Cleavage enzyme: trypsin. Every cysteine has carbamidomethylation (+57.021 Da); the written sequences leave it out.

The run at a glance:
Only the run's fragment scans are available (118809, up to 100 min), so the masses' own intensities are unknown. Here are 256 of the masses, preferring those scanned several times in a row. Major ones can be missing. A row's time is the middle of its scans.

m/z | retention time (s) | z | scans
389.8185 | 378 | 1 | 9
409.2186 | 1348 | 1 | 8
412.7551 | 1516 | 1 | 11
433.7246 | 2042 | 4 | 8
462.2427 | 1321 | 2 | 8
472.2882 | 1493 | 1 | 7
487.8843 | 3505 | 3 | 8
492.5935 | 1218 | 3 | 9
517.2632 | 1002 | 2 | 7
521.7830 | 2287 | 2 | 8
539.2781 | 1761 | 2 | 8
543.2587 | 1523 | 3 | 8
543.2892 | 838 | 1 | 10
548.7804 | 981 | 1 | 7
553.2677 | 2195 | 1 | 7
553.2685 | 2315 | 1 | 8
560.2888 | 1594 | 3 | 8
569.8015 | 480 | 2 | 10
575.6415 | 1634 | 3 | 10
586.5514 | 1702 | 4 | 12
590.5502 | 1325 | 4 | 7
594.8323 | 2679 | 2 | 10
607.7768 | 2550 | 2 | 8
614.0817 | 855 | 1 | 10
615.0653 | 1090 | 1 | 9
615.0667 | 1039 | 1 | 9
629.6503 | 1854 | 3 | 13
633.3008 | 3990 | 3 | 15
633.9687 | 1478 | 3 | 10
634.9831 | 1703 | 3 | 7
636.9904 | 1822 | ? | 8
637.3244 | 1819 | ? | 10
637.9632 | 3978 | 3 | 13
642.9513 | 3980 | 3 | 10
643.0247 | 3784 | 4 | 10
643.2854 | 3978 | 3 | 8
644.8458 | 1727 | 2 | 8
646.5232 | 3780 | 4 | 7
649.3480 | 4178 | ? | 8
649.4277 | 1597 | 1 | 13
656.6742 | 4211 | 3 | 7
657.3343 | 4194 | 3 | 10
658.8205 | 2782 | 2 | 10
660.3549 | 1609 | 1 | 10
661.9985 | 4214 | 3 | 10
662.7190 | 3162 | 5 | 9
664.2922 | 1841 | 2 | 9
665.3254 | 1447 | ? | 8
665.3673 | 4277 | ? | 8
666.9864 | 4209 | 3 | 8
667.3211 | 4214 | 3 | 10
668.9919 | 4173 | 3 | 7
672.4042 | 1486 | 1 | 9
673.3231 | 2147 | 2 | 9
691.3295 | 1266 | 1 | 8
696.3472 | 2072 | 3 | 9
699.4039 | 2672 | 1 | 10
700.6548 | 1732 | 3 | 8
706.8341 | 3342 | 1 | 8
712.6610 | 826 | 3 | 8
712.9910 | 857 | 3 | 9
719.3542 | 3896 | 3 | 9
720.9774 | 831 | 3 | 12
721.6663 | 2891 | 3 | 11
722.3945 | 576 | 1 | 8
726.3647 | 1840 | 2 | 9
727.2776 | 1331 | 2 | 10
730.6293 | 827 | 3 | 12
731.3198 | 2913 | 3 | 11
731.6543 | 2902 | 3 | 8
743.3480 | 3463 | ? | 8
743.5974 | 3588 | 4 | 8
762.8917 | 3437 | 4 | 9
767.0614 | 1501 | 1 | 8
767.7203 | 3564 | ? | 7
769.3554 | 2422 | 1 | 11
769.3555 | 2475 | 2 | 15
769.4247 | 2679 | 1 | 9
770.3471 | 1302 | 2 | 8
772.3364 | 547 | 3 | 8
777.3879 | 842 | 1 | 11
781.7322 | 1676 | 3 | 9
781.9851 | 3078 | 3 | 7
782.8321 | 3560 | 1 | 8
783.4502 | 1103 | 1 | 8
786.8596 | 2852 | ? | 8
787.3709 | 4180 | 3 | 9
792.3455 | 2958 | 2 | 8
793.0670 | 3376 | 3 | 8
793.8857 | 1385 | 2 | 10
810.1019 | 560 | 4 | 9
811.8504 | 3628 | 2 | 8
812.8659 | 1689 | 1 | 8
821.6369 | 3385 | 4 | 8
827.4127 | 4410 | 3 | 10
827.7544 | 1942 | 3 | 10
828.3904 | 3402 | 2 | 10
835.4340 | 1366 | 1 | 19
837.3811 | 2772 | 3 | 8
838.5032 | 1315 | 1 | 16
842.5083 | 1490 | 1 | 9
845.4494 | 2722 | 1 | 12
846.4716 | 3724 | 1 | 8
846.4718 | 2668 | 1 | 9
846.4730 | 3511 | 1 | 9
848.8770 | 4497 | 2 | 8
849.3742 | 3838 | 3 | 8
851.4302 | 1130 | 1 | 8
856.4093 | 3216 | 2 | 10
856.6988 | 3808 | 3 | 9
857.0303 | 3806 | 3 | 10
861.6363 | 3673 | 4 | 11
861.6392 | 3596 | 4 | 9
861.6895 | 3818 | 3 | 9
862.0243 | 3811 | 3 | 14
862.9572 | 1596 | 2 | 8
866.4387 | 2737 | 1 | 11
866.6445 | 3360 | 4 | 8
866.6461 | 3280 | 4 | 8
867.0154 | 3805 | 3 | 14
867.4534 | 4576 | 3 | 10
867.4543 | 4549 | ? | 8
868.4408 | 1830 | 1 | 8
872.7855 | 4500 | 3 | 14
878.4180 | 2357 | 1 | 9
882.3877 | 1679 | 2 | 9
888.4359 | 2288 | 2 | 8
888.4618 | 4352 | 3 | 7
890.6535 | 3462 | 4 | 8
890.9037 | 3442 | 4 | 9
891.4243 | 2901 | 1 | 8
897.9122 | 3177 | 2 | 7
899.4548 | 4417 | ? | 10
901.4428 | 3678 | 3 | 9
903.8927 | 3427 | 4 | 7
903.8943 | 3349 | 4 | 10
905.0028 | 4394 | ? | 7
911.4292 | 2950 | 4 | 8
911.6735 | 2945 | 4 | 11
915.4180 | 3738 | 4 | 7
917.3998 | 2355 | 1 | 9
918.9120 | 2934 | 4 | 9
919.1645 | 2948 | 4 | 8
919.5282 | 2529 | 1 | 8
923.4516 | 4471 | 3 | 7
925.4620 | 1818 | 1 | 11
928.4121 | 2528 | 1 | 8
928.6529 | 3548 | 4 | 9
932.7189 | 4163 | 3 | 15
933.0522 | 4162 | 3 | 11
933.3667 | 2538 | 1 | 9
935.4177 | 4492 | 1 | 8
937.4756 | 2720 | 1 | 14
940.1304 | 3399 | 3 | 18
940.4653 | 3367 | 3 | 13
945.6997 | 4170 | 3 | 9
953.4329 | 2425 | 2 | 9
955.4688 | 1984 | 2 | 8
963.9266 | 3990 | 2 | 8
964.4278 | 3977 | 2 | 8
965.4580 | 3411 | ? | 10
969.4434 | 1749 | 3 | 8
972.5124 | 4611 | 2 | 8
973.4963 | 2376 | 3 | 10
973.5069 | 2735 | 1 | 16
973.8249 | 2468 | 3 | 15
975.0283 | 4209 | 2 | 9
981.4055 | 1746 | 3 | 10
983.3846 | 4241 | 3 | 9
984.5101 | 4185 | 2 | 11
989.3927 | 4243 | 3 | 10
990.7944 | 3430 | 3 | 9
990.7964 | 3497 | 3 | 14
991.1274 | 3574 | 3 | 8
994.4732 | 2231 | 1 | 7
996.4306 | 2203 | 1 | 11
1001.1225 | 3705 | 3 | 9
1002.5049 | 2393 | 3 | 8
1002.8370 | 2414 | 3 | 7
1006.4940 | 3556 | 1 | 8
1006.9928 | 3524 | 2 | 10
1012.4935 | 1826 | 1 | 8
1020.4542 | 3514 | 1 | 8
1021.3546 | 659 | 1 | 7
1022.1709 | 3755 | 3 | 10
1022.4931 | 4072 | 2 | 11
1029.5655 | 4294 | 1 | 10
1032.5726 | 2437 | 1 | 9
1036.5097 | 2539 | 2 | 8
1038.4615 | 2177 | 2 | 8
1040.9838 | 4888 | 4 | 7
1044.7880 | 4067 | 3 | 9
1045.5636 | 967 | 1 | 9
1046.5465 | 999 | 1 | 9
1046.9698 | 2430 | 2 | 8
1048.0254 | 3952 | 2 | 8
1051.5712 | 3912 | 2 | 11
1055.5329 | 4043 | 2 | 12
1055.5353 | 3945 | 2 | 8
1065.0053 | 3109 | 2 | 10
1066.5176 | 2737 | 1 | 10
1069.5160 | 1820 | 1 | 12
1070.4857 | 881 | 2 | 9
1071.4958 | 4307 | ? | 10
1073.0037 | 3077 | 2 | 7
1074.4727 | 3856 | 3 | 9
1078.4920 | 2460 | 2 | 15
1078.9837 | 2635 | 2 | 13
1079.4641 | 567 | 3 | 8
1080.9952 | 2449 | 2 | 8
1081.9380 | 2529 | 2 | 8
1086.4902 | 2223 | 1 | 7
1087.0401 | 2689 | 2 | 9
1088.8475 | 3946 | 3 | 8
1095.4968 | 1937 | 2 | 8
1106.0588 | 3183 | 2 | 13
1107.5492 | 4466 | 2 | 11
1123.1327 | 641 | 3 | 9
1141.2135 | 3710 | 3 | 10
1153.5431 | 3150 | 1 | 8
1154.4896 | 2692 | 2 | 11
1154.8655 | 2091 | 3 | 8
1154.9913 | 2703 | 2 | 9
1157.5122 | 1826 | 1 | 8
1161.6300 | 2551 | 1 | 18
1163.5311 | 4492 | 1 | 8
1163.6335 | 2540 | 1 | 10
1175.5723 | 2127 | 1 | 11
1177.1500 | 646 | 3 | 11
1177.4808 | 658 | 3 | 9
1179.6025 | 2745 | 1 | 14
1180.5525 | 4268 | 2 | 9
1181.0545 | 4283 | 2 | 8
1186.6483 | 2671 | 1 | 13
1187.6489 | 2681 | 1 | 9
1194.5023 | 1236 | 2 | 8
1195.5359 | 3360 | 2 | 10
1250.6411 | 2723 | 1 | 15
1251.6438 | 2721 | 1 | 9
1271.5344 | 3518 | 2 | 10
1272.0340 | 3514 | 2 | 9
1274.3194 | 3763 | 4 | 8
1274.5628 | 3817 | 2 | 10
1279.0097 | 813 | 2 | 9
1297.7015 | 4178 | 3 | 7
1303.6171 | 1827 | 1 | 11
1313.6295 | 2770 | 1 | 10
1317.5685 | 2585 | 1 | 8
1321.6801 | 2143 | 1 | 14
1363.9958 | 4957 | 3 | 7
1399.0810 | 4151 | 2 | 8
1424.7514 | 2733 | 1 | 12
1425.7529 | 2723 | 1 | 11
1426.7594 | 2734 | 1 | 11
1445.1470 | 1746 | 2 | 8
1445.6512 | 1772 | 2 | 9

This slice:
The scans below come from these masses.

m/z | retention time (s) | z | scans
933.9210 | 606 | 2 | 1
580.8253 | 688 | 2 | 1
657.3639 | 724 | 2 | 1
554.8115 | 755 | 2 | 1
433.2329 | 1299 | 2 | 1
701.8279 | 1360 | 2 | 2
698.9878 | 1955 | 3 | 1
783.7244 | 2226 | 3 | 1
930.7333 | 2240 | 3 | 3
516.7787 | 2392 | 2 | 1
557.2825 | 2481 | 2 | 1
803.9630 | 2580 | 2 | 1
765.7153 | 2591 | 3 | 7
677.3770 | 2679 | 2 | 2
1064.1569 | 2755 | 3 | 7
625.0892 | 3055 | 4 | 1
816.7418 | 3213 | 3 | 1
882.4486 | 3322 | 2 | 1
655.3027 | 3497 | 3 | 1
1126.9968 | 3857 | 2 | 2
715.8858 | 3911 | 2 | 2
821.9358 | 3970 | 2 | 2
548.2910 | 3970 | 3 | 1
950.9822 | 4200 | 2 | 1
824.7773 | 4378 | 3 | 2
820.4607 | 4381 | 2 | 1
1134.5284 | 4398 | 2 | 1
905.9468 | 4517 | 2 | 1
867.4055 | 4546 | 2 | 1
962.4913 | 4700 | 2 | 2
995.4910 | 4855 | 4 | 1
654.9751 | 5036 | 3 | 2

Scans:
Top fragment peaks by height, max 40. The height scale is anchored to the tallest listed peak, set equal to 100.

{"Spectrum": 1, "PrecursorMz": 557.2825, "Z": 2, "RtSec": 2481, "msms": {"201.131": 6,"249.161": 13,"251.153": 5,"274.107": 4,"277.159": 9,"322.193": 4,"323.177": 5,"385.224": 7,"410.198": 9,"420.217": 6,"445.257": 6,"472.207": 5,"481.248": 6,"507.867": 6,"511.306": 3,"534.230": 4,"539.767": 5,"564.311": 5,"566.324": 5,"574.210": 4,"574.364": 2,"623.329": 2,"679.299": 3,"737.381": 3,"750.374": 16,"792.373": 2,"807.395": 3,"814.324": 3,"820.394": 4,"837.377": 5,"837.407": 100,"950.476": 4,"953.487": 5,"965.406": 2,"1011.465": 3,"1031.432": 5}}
Call: YLSGEEIFR (firm)
Peak annotations: 249.161 a(2) | 277.159 b(2) | 322.193 y(2) | 410.198 y(7)-H2O++ | 564.311 y(4) | 679.299 b(6) | 750.374 y(6) | 792.373 b(7) | 820.394 y(7)-NH3 | 837.407 y(7) | 950.476 y(8)

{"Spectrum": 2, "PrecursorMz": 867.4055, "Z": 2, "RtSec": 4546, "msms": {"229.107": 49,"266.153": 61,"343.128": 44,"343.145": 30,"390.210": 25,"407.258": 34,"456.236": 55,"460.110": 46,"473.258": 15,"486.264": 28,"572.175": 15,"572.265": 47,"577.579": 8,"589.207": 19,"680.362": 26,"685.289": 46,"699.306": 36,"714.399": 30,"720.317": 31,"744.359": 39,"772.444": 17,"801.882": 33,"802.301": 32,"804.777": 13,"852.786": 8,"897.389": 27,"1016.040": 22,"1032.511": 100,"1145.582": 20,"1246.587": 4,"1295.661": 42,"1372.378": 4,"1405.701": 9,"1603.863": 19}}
Call: MDPMNIWDDIITNR (good)
Peak annotations: 343.145 int(PMN) | 390.210 y(3) | 486.264 y(4)-NH3 | 572.175 b(5)-NH3 | 589.207 b(5) | 744.359 y(12)++ | 801.882 y(13)++ | 1032.511 y(8) | 1145.582 y(9)

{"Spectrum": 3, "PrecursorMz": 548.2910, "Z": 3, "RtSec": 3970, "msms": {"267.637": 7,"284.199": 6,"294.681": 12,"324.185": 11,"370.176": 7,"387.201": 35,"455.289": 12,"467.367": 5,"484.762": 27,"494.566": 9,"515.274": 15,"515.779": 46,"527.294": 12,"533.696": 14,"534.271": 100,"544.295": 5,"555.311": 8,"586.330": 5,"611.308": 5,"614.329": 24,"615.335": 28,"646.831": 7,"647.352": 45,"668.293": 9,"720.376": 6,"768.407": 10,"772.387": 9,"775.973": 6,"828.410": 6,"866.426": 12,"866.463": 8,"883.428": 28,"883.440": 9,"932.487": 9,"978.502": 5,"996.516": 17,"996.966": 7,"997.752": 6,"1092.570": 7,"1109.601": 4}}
Call: DKWLAPDGLIFPDR (good)
Peak annotations: 267.637 y(4)++ | 284.199 int(GLI) | 324.185 y(5)++ | 370.176 y(3)-NH3 | 387.201 y(3) | 515.274 y(9)++ | 534.271 y(4) | 555.311 b(10)++ | 614.329 b(5) | 647.352 y(5) | 883.428 b(8) | 932.487 y(8) | 978.502 b(9)-H2O | 996.516 b(9) | 1092.570 b(10)-NH3 | 1109.601 b(10)

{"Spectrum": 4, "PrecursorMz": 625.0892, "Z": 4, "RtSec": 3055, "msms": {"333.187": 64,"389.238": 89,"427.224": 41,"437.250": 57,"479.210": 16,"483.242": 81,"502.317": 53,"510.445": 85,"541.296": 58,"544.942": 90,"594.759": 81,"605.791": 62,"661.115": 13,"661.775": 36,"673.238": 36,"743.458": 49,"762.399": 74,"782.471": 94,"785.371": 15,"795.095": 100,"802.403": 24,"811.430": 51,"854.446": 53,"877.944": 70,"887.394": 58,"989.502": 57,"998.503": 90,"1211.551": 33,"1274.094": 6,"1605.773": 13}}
Call: IVSRPEELREDDVGTGAGLLEIK at M+1 (speculative); else IVSRPEELR(cit)EDDVGTGAGLLEIK (speculative)
Peak annotations for the first candidate: 333.187 b(6)-NH3++ | 389.238 y(3) | 502.317 y(4) | 743.458 y(7) | 782.471 y(8)-H2O | 795.095 y(22)+++ | 811.430 b(7) | 989.502 b(19)-NH3++

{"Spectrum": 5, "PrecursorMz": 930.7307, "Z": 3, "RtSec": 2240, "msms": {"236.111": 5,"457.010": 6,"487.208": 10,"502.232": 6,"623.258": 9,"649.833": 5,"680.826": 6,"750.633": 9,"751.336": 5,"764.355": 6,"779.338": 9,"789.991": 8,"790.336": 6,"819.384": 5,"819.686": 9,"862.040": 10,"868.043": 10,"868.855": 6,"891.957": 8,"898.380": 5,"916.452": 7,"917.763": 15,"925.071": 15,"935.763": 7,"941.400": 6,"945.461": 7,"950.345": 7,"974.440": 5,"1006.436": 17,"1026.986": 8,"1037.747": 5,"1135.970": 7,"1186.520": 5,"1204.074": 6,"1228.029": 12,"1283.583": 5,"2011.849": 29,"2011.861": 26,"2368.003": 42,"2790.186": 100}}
Call: TSFSPCVPQ(deam)CQTQGSYGSFTEQHR (speculative); else TSFSPCVPQCQ(deam)TQGSYGSFTEQHR (speculative); else TSFSPCVPQCQTQ(deam)GSYGSFTEQHR (speculative); else TSFSPCVPQCQTQGSYGSFTEQ(deam)HR (speculative)
Peak annotations for the first candidate: 502.232 b(5)-H2O | 779.338 b(7) | 868.043 y(22)+++ | 925.071 prec-NH3+++ | 1006.436 y(17)++ | 1135.970 y(19)++ | 1228.029 y(21)++ | 2011.861 y(17) | 2368.003 y(20) | 2790.186 prec

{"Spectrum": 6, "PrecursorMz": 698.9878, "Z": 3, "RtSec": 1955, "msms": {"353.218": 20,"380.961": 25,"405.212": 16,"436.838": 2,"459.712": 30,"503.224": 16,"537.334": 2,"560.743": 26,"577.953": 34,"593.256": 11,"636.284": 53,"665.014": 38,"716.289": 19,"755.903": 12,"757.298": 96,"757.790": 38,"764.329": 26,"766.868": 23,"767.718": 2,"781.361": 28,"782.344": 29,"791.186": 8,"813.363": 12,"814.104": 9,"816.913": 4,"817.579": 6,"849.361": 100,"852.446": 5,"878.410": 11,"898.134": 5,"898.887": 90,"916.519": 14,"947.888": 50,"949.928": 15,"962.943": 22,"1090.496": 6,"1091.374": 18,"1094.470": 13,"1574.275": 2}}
Call: LGQVALDYDDSHAMSSETR (good)
Peak annotations: 405.212 y(3) | 459.712 y(8)++ | 503.224 y(9)++ | 560.743 y(10)++ | 757.298 y(13)++ | 764.329 y(7)-NH3 | 781.361 y(7) | 849.361 y(15)++ | 898.887 y(16)++ | 1090.496 b(10)

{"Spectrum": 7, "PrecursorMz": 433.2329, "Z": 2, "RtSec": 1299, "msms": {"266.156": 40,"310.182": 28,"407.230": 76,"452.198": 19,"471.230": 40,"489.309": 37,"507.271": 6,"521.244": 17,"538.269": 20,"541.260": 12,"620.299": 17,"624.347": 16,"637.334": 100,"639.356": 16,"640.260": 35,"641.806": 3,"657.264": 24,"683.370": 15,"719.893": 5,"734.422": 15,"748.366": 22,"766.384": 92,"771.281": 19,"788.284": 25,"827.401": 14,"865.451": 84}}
Call: VEVMPYK (good)
Peak annotations: 310.182 y(2) | 407.230 y(3) | 521.244 y(4)-NH3 | 538.269 y(4) | 620.299 y(5)-NH3 | 637.334 y(5) | 748.366 y(6)-H2O | 766.384 y(6) | 865.451 prec

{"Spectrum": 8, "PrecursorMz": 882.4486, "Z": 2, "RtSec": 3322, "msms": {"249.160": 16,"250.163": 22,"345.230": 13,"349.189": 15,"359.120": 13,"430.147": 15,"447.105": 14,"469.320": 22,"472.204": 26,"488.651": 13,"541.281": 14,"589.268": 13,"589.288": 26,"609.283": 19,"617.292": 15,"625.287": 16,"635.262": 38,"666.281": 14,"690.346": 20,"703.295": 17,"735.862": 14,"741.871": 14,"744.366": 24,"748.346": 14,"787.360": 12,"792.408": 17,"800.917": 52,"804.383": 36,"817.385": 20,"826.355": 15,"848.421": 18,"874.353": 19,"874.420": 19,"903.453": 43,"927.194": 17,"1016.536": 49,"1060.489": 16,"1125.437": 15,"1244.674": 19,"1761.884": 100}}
Call: YINEN(deam)LIVNTDELGR (tentative); else YIN(deam)ENLIVNTDELGR (tentative)
Peak annotations for the first candidate: 249.160 a(2) | 345.230 y(3) | 359.120 int(NEN(deam)) | 472.204 int(INEN(deam)) | 589.288 y(5) | 635.262 b(5) | 690.346 y(6) | 735.862 y(13)-NH3++ | 744.366 y(13)++ | 748.346 b(6) | 787.360 y(7)-NH3 | 792.408 y(14)-NH3++ | 800.917 y(14)++ | 804.383 y(7) | 903.453 y(8) | 1016.536 y(9)

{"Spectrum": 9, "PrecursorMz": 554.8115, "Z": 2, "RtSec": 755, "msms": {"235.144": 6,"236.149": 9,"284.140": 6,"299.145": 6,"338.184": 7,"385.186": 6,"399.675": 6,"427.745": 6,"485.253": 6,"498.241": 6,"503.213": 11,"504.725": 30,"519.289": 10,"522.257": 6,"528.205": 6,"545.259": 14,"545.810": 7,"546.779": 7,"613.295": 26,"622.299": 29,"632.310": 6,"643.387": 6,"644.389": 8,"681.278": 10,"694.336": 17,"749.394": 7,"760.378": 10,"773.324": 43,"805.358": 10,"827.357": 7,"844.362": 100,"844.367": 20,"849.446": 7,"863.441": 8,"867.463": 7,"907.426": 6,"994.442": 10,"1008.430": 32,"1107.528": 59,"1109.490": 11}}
Call: AGLSHSPVVGGK (good)
Peak annotations: 519.289 y(11)++ | 545.810 prec-H2O++ | 632.310 b(7)-H2O | 643.387 y(7) | 749.394 b(8) | 849.446 y(9)-H2O | 867.463 y(9)

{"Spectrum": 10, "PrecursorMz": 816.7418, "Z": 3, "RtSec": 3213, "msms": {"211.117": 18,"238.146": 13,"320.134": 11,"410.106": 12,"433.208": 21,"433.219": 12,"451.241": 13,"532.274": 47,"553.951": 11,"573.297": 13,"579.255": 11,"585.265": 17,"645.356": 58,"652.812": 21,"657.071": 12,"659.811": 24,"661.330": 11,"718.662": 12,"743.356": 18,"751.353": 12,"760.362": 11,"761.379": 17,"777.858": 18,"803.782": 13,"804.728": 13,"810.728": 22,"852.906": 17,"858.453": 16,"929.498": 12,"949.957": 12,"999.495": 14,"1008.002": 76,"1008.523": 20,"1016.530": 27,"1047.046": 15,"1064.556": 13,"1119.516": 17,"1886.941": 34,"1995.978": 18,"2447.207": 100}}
Call: N(deam)GFIQSLKDDPSQSANVLGEAQK at M+1 (good)
Peak annotations: 433.208 b(4) | 532.274 y(5) | 585.265 int(PSQSAN) | 645.356 y(6) | 751.353 b(14)-NH3++ | 761.379 b(7) | 810.728 prec-NH3+++ | 858.453 y(8) | 929.498 y(9) | 949.957 b(18)-NH3++ | 999.495 y(10)-NH3 | 1008.002 y(19)++ | 1016.530 y(10) | 1064.556 y(20)++ | 1119.516 b(10) | 1886.941 y(18) | 2447.207 prec

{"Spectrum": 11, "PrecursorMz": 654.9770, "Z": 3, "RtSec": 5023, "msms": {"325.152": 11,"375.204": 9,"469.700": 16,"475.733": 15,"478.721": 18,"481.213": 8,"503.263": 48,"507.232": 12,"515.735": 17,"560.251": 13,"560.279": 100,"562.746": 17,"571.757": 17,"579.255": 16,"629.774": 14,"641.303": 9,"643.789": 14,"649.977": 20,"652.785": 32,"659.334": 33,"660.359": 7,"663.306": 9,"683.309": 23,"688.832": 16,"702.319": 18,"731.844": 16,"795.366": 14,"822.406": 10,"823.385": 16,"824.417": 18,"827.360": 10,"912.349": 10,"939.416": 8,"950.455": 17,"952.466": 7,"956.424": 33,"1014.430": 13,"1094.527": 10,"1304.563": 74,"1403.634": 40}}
Call: NAHSATTWSGQYVGGAEAR (firm)
Peak annotations: 375.204 y(3) | 469.700 b(9)-H2O++ | 475.733 y(9)++ | 478.721 b(9)++ | 481.213 b(5) | 503.263 y(5) | 507.232 b(10)++ | 560.279 y(6) | 562.746 b(11)-NH3++ | 643.789 b(12)-H2O++ | 652.785 b(12)++ | 659.334 y(7) | 683.309 b(7) | 702.319 b(13)++ | 822.406 y(8) | 950.455 y(9) | 956.424 b(9) | 1094.527 y(11) | 1304.563 b(12) | 1403.634 b(13)

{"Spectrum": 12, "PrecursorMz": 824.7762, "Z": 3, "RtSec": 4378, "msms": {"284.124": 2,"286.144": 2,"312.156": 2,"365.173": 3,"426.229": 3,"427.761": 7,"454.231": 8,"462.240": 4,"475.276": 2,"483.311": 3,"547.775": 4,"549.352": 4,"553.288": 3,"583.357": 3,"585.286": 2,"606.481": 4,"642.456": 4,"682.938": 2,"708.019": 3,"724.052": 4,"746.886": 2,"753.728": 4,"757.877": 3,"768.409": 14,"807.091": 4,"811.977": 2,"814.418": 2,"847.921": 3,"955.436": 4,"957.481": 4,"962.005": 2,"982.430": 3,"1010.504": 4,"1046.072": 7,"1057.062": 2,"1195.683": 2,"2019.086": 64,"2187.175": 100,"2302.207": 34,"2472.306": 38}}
Call: GIDPAPGDESARLPELPVALLDAR (tentative)
Peak annotations: 284.124 int(DPA) | 286.144 b(3) | 427.761 y(8)++ | 454.231 b(5) | 2019.086 y(19) | 2187.175 y(21) | 2302.207 y(22) | 2472.306 prec

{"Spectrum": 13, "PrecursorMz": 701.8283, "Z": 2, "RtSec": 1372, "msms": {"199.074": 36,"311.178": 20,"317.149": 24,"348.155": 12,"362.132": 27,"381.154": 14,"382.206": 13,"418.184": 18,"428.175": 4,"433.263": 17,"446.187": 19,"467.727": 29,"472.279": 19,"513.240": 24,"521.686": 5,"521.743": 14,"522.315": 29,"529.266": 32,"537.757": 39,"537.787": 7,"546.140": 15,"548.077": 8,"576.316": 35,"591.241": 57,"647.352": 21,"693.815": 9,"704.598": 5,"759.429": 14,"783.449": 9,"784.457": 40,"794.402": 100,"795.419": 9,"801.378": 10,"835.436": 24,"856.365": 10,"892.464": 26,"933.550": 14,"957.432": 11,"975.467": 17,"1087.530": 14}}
Call: TNTEYPPAPAAAAE (good)
Peak annotations: 199.074 b(2)-NH3 | 317.149 b(3) | 382.206 int(PAAAA) | 428.175 b(4)-H2O | 446.187 b(4) | 529.266 y(6) | 591.241 b(5)-H2O | 794.402 y(9)

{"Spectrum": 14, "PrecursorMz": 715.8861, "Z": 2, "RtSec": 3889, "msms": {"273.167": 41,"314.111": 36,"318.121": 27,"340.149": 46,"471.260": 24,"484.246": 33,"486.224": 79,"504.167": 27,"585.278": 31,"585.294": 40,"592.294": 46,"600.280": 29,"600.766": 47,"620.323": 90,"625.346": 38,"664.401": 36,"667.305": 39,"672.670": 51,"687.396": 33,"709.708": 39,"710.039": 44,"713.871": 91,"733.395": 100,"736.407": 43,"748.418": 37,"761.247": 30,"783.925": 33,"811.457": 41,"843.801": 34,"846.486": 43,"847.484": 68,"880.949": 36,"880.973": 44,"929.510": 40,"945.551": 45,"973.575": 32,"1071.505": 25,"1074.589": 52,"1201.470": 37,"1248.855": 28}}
Call: DIQEVLLVGGMTR (good)
Peak annotations: 340.149 b(3)-NH3 | 486.224 b(4) | 585.294 b(5) | 620.323 y(6) | 733.395 y(7) | 811.457 b(7) | 846.486 y(8) | 945.551 y(9) | 1074.589 y(10)

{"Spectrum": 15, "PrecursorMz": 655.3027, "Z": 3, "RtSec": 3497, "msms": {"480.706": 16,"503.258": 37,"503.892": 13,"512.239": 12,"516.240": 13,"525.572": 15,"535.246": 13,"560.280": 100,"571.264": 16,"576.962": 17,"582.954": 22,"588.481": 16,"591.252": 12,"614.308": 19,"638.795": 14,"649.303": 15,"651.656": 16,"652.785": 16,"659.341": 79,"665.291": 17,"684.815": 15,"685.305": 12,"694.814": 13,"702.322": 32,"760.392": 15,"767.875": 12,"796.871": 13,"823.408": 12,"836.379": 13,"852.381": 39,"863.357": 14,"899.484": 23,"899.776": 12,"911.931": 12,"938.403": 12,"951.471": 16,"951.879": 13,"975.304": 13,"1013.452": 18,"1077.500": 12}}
Call: unidentified

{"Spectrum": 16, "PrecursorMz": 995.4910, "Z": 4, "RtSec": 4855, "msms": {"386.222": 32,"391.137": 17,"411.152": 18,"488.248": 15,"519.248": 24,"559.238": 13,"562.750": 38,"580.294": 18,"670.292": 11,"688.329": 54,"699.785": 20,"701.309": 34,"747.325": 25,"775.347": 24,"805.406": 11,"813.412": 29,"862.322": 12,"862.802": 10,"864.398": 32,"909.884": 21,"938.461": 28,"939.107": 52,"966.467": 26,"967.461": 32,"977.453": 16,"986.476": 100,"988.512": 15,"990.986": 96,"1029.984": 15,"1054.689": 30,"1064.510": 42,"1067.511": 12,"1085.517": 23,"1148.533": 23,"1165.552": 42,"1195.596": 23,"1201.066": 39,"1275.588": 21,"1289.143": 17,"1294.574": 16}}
Call: NAHSATTWSGQYVGGAEARINTQWLLTSGTTEANAWK at M+1 (tentative)
Peak annotations: 562.750 b(11)-NH3++ | 938.461 b(26)+++ | 977.453 y(9) | 990.986 prec-NH3++++ | 1064.510 y(10) | 1148.533 y(11)-NH3 | 1165.552 y(11) | 1195.596 y(21)++ | 1201.066 b(23)++

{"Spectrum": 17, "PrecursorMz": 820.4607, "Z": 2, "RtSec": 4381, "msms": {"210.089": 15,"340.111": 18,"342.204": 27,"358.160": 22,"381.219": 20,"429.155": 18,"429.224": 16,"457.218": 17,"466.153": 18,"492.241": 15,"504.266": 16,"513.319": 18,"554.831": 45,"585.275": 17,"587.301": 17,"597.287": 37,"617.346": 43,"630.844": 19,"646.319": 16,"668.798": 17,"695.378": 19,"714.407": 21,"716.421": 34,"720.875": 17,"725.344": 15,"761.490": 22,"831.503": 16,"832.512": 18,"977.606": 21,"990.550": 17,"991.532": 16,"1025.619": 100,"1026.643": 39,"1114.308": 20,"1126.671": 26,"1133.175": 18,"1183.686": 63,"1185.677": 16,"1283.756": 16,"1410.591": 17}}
Call: DIEVGTPVLVLVEEK (firm)
Peak annotations: 342.204 int(IEV) | 358.160 b(3) | 504.266 y(4) | 513.319 y(9)++ | 554.831 y(10)-H2O++ | 597.287 b(6)-H2O | 617.346 y(5) | 716.421 y(6) | 1025.619 y(9) | 1126.671 y(10) | 1183.686 y(11)

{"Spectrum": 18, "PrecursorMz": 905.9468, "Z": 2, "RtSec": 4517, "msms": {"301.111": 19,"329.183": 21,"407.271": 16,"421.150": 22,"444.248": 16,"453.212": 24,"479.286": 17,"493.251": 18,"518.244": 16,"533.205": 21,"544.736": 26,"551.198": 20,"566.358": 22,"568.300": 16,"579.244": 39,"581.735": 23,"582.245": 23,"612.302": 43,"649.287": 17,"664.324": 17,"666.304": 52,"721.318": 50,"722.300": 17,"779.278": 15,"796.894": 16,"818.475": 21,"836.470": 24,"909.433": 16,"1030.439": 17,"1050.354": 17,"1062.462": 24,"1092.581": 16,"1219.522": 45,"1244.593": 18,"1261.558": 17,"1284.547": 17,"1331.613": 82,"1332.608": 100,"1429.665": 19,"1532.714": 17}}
Call: AVTGYNDPETGNIISLF (good)
Peak annotations: 329.183 b(4) | 479.286 y(4) | 612.302 int(PETGNI) | 721.318 b(7) | 1030.439 b(10)-H2O | 1219.522 b(12) | 1332.608 b(13) | 1532.714 b(15)

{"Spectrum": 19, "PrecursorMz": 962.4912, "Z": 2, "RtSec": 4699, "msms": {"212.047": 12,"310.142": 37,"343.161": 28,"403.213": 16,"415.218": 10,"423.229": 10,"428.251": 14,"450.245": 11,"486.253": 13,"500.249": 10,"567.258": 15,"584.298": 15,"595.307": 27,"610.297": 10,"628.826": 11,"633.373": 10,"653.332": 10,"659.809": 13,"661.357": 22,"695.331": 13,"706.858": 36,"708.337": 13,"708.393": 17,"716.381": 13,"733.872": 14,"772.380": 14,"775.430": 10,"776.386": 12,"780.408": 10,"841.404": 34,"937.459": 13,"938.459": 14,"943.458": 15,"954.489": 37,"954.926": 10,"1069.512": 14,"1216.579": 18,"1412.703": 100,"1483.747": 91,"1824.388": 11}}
Call: LDNLQQEIDFLTALYQ (firm)
Peak annotations: 310.142 y(2) | 343.161 b(3) | 423.229 y(3) | 584.298 b(5) | 595.307 y(5) | 695.331 b(6)-NH3 | 708.393 y(6) | 841.404 b(7) | 937.459 b(8)-NH3 | 938.459 b(8)-NH3 isotope | 954.489 b(8) | 1069.512 b(9) | 1216.579 b(10) | 1412.703 b(12)-H2O | 1483.747 b(13)-H2O

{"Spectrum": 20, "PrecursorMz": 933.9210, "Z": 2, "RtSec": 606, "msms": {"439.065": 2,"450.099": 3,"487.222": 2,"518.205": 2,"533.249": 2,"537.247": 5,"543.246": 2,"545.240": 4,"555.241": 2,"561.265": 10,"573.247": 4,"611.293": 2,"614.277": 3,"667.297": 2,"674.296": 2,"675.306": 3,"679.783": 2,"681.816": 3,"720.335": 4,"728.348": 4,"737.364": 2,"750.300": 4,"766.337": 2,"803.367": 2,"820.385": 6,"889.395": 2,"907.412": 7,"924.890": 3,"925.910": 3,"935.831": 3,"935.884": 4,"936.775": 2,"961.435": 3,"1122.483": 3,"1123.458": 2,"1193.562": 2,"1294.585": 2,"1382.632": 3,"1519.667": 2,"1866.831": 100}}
Call: TPDTASTAGSASTSAPDSSR (good)
Peak annotations: 533.249 y(11)++ | 543.246 y(5)-H2O | 555.241 b(6)-H2O | 561.265 y(5) | 573.247 b(6) | 674.296 b(7) | 803.367 y(8)-NH3 | 820.385 y(8) | 889.395 b(10) | 907.412 y(9) | 961.435 y(10)-NH3 | 1122.483 y(12) | 1193.562 y(13) | 1294.585 y(14) | 1866.831 prec

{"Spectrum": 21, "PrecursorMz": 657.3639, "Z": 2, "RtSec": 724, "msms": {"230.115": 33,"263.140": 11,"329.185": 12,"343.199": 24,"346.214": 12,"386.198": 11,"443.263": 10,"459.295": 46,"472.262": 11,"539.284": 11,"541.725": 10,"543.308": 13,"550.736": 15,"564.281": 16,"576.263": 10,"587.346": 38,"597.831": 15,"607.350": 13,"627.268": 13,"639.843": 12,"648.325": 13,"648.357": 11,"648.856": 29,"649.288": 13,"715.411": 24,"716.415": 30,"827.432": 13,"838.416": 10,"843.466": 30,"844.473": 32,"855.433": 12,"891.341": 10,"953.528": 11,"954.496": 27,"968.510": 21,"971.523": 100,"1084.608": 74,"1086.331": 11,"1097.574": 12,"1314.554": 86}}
Call: TQIQQQQLQAK (firm)
Peak annotations: 230.115 b(2) | 329.185 y(3)-NH3 | 343.199 b(3) | 346.214 y(3) | 459.295 y(4) | 587.346 y(5) | 648.357 prec-H2O++ | 648.856 prec-NH3++ | 715.411 y(6) | 838.416 b(7)-NH3 | 843.466 y(7) | 844.473 y(7) isotope | 855.433 b(7) | 954.496 y(8)-NH3 | 968.510 b(8) | 971.523 y(8) | 1084.608 y(9)

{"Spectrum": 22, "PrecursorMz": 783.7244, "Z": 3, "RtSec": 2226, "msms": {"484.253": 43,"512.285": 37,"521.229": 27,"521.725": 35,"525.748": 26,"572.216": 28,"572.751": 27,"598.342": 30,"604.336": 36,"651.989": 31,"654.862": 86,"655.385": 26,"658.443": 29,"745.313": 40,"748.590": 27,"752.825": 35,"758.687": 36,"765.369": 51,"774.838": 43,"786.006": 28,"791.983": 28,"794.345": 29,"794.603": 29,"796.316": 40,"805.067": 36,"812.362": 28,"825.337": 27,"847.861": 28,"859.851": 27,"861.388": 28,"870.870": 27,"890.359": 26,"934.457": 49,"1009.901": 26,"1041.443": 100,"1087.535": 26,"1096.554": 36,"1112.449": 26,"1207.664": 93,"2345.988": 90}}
Call: KVPNPSTADIIATPSEEDPDPR (tentative)
Peak annotations: 484.253 y(4) | 512.285 b(10)++ | 521.229 y(9)++ | 604.336 b(12)++ | 654.862 b(13)++ | 1041.443 y(9) | 1207.664 b(12)

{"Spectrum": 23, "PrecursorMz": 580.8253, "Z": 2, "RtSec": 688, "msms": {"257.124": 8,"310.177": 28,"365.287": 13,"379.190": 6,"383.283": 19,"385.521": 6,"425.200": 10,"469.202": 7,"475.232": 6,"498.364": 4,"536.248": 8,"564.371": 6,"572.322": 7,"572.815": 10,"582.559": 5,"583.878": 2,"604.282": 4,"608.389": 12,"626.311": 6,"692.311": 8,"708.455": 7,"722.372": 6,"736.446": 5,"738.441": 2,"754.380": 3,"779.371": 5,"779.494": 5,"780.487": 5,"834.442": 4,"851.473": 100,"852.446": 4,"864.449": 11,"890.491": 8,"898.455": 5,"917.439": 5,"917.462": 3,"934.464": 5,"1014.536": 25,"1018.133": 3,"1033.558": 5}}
Call: IIRPQQDYK (firm)
Peak annotations: 257.124 int(QQ) | 310.177 y(2) | 383.283 b(3) | 425.200 y(3) | 469.202 int(PQQD) | 572.322 prec-NH3++ | 608.389 b(5) | 708.455 a(6) | 736.446 b(6) | 834.442 b(7)-NH3 | 851.473 b(7) | 917.439 y(7)-NH3 | 934.464 y(7) | 1014.536 b(8)

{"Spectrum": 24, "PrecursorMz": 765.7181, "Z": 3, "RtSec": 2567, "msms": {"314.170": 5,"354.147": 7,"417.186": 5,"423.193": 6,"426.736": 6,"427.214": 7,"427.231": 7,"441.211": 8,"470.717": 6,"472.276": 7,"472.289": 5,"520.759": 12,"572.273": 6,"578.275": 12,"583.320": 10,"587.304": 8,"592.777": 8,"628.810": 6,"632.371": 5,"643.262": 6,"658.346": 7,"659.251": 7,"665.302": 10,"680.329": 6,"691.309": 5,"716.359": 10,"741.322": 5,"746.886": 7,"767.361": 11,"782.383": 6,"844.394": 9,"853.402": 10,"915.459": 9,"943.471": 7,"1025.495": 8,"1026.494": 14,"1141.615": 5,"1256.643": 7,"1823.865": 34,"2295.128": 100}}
Call: RTPEVTCVVVDVSHEDPEVK (firm)
Peak annotations: 314.170 int(VVD) | 427.214 y(7)++ | 470.717 y(8)++ | 472.276 y(4) | 583.320 b(5) | 587.304 y(5) | 628.810 b(11)++ | 716.359 y(6) | 844.394 b(7) | 853.402 y(7) | 943.471 b(8) | 1025.495 b(18)++ | 1141.615 b(10) | 1256.643 b(11) | 1823.865 b(16) | 2295.128 prec

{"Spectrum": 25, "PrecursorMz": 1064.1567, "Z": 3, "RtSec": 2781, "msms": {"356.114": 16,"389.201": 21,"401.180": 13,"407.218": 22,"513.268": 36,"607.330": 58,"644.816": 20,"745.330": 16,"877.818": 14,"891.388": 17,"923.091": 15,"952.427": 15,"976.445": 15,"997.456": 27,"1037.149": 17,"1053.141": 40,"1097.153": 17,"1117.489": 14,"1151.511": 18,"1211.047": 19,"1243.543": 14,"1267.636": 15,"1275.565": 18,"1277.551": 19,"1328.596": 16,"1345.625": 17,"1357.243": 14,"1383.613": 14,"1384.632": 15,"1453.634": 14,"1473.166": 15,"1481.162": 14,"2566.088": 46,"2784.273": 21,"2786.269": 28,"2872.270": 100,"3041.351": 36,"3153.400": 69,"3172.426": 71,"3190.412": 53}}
Call: VDNALQSGNSQESVTEQDSKDSTYSLSSTL (tentative)
Peak annotations: 389.201 y(4)-H2O | 407.218 y(4) | 513.268 b(5) | 607.330 y(6) | 644.816 y(12)++ | 1151.511 b(22)-H2O++ | 1211.047 b(23)++ | 1243.543 b(12) | 1275.565 y(24)++ | 1383.613 b(26)-H2O++ | 2566.088 b(24)-H2O | 2784.273 b(26) | 3041.351 b(29)-H2O

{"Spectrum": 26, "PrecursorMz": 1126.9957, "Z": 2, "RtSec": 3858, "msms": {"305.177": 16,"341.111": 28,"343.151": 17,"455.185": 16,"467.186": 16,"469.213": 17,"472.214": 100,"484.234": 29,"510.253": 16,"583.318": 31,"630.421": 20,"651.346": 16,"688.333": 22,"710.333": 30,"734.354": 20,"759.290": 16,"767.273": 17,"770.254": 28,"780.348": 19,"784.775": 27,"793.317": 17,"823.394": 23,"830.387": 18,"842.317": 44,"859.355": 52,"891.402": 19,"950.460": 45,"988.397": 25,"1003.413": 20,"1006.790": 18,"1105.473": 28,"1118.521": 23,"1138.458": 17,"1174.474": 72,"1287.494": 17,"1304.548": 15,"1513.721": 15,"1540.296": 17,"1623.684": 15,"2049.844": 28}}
Call: GFYPSDIAVEWESNGQPENN (good)
Peak annotations: 455.185 y(4)-H2O | 780.348 b(7) | 842.317 y(8)-NH3 | 859.355 y(8) | 950.460 b(9) | 988.397 y(9) | 1174.474 y(10)

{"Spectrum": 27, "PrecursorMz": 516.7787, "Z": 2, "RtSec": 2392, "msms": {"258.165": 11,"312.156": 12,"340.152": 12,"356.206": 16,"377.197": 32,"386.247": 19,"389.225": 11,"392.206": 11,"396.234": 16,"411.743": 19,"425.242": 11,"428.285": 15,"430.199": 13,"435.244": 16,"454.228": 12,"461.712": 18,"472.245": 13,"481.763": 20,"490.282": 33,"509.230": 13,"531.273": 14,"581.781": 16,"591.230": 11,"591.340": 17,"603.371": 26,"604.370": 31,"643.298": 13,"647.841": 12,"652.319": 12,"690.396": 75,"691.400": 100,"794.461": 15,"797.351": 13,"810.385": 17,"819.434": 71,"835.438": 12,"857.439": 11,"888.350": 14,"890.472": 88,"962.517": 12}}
Call: AAAESLLAMR (firm)
Peak annotations: 377.197 y(3) | 430.199 b(5) | 490.282 y(4) | 603.371 y(5) | 690.396 y(6) | 819.434 y(7) | 890.472 y(8)

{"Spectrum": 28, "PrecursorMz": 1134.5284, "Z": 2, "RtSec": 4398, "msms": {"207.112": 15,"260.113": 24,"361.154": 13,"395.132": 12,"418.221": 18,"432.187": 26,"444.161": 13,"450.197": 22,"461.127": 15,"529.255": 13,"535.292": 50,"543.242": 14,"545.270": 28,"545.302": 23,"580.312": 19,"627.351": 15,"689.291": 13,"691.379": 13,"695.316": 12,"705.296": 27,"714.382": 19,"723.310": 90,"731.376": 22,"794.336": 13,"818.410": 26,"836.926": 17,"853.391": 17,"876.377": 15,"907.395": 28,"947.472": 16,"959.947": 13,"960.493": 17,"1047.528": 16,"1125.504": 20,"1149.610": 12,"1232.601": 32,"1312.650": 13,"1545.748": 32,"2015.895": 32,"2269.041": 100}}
Call: AYQSLCPSEWVESWQELR (firm)
Peak annotations: 207.112 a(2) | 361.154 int(SLC) | 432.187 b(4)-H2O | 450.197 b(4) | 545.270 b(5)-H2O | 545.302 y(4) | 695.316 a(6) | 705.296 b(6)-H2O | 723.310 b(6) | 731.376 y(5) | 818.410 y(6) | 853.391 y(13)++ | 907.395 b(8) | 1125.504 prec-H2O++ | 1232.601 y(9)

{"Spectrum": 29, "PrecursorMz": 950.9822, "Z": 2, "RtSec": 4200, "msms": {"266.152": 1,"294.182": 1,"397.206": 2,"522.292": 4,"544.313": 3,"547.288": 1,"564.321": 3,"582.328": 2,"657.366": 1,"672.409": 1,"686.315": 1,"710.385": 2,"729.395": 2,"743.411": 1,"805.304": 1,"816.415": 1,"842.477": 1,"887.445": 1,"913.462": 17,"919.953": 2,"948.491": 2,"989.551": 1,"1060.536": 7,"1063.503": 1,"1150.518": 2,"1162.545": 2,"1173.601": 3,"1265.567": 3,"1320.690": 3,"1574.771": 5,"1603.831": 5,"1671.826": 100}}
Call: unidentified

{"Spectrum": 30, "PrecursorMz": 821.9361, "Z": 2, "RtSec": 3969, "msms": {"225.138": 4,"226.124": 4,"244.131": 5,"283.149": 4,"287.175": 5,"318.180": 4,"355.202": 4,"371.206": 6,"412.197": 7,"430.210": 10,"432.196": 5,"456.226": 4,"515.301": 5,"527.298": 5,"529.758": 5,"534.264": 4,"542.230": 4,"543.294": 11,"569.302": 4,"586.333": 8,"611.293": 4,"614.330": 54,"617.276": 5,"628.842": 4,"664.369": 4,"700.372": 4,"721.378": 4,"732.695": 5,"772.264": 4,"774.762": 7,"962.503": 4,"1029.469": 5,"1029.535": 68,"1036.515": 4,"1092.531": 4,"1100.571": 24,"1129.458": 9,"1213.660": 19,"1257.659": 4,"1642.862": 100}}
Call: DKWLAPDGLIFPDR (good)
Peak annotations: 244.131 b(2) | 371.206 int(WLA) | 412.197 b(3)-H2O | 430.210 b(3) | 515.301 a(4) | 534.264 y(4) | 543.294 b(4) | 586.333 a(5) | 614.330 b(5) | 628.842 b(11)++ | 700.372 y(12)++ | 1029.535 y(9) | 1100.571 y(10) | 1213.660 y(11) | 1642.862 prec

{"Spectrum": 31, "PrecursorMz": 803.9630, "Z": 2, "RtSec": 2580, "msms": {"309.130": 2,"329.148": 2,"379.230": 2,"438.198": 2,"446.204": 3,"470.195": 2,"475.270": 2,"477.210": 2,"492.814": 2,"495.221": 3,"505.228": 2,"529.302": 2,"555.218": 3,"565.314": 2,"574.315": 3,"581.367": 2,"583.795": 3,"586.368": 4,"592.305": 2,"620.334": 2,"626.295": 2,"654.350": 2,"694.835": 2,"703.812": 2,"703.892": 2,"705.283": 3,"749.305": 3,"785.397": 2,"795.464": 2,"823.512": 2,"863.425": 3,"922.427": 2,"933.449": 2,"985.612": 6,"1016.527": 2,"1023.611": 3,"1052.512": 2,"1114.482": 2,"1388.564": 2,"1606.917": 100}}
Call: (pyro)-QTGPAGKPVNTLLISK (good)
Peak annotations: 438.198 b(5) | 477.210 b(6)-H2O | 492.814 y(9)++ | 495.221 b(6) | 565.314 b(12)-H2O++ | 574.315 b(12)++ | 795.464 prec-NH3++ | 1016.527 b(11)-H2O | 1606.917 prec

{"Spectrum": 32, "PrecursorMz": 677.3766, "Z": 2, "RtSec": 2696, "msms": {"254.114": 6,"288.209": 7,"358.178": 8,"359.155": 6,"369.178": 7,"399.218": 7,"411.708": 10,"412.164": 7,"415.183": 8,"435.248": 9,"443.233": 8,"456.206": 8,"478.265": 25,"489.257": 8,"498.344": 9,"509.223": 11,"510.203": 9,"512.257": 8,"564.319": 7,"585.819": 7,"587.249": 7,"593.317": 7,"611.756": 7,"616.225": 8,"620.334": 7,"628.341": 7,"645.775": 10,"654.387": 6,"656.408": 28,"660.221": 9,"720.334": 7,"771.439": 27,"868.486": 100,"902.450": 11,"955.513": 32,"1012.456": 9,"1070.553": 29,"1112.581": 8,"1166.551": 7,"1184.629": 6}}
Call: VALDSPDGTPLIR (firm)
Peak annotations: 399.218 b(4) | 478.265 y(9)++ | 498.344 y(4) | 656.408 y(6) | 771.439 y(7) | 868.486 y(8) | 955.513 y(9) | 1070.553 y(10)

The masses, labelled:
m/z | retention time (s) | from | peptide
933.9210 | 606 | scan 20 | TPDTASTAGSASTSAPDSSR
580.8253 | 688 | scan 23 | IIRPQQDYK
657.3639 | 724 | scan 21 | TQIQQQQLQAK
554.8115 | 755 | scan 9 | AGLSHSPVVGGK
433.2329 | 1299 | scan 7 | VEVMPYK
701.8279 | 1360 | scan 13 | TNTEYPPAPAAAAE
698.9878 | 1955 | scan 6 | LGQVALDYDDSHAMSSETR
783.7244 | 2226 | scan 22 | KVPNPSTADIIATPSEEDPDPR (uncertain)
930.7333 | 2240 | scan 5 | TSFSPCVPQ(deam)CQTQGSYGSFTEQHR (only a guess)
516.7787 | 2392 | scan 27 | AAAESLLAMR
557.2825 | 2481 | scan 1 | YLSGEEIFR
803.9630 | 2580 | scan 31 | (pyro)-QTGPAGKPVNTLLISK
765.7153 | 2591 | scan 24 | RTPEVTCVVVDVSHEDPEVK
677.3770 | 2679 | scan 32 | VALDSPDGTPLIR
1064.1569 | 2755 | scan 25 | VDNALQSGNSQESVTEQDSKDSTYSLSSTL (uncertain)
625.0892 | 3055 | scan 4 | IVSRPEELREDDVGTGAGLLEIK at M+1 (only a guess)
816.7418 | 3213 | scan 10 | N(deam)GFIQSLKDDPSQSANVLGEAQK at M+1
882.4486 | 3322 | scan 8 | YINEN(deam)LIVNTDELGR (site uncertain)
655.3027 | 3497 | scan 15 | unknown
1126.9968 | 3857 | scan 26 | GFYPSDIAVEWESNGQPENN
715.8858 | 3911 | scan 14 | DIQEVLLVGGMTR
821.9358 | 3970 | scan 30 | DKWLAPDGLIFPDR
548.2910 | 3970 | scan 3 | DKWLAPDGLIFPDR
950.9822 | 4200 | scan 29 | unknown
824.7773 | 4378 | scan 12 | GIDPAPGDESARLPELPVALLDAR (uncertain)
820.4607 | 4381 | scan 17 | DIEVGTPVLVLVEEK
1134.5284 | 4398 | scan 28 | AYQSLCPSEWVESWQELR
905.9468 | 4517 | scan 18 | AVTGYNDPETGNIISLF
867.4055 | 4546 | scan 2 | MDPMNIWDDIITNR
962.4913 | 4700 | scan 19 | LDNLQQEIDFLTALYQ
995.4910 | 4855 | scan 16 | NAHSATTWSGQYVGGAEARINTQWLLTSGTTEANAWK at M+1 (uncertain)
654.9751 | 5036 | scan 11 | NAHSATTWSGQYVGGAEAR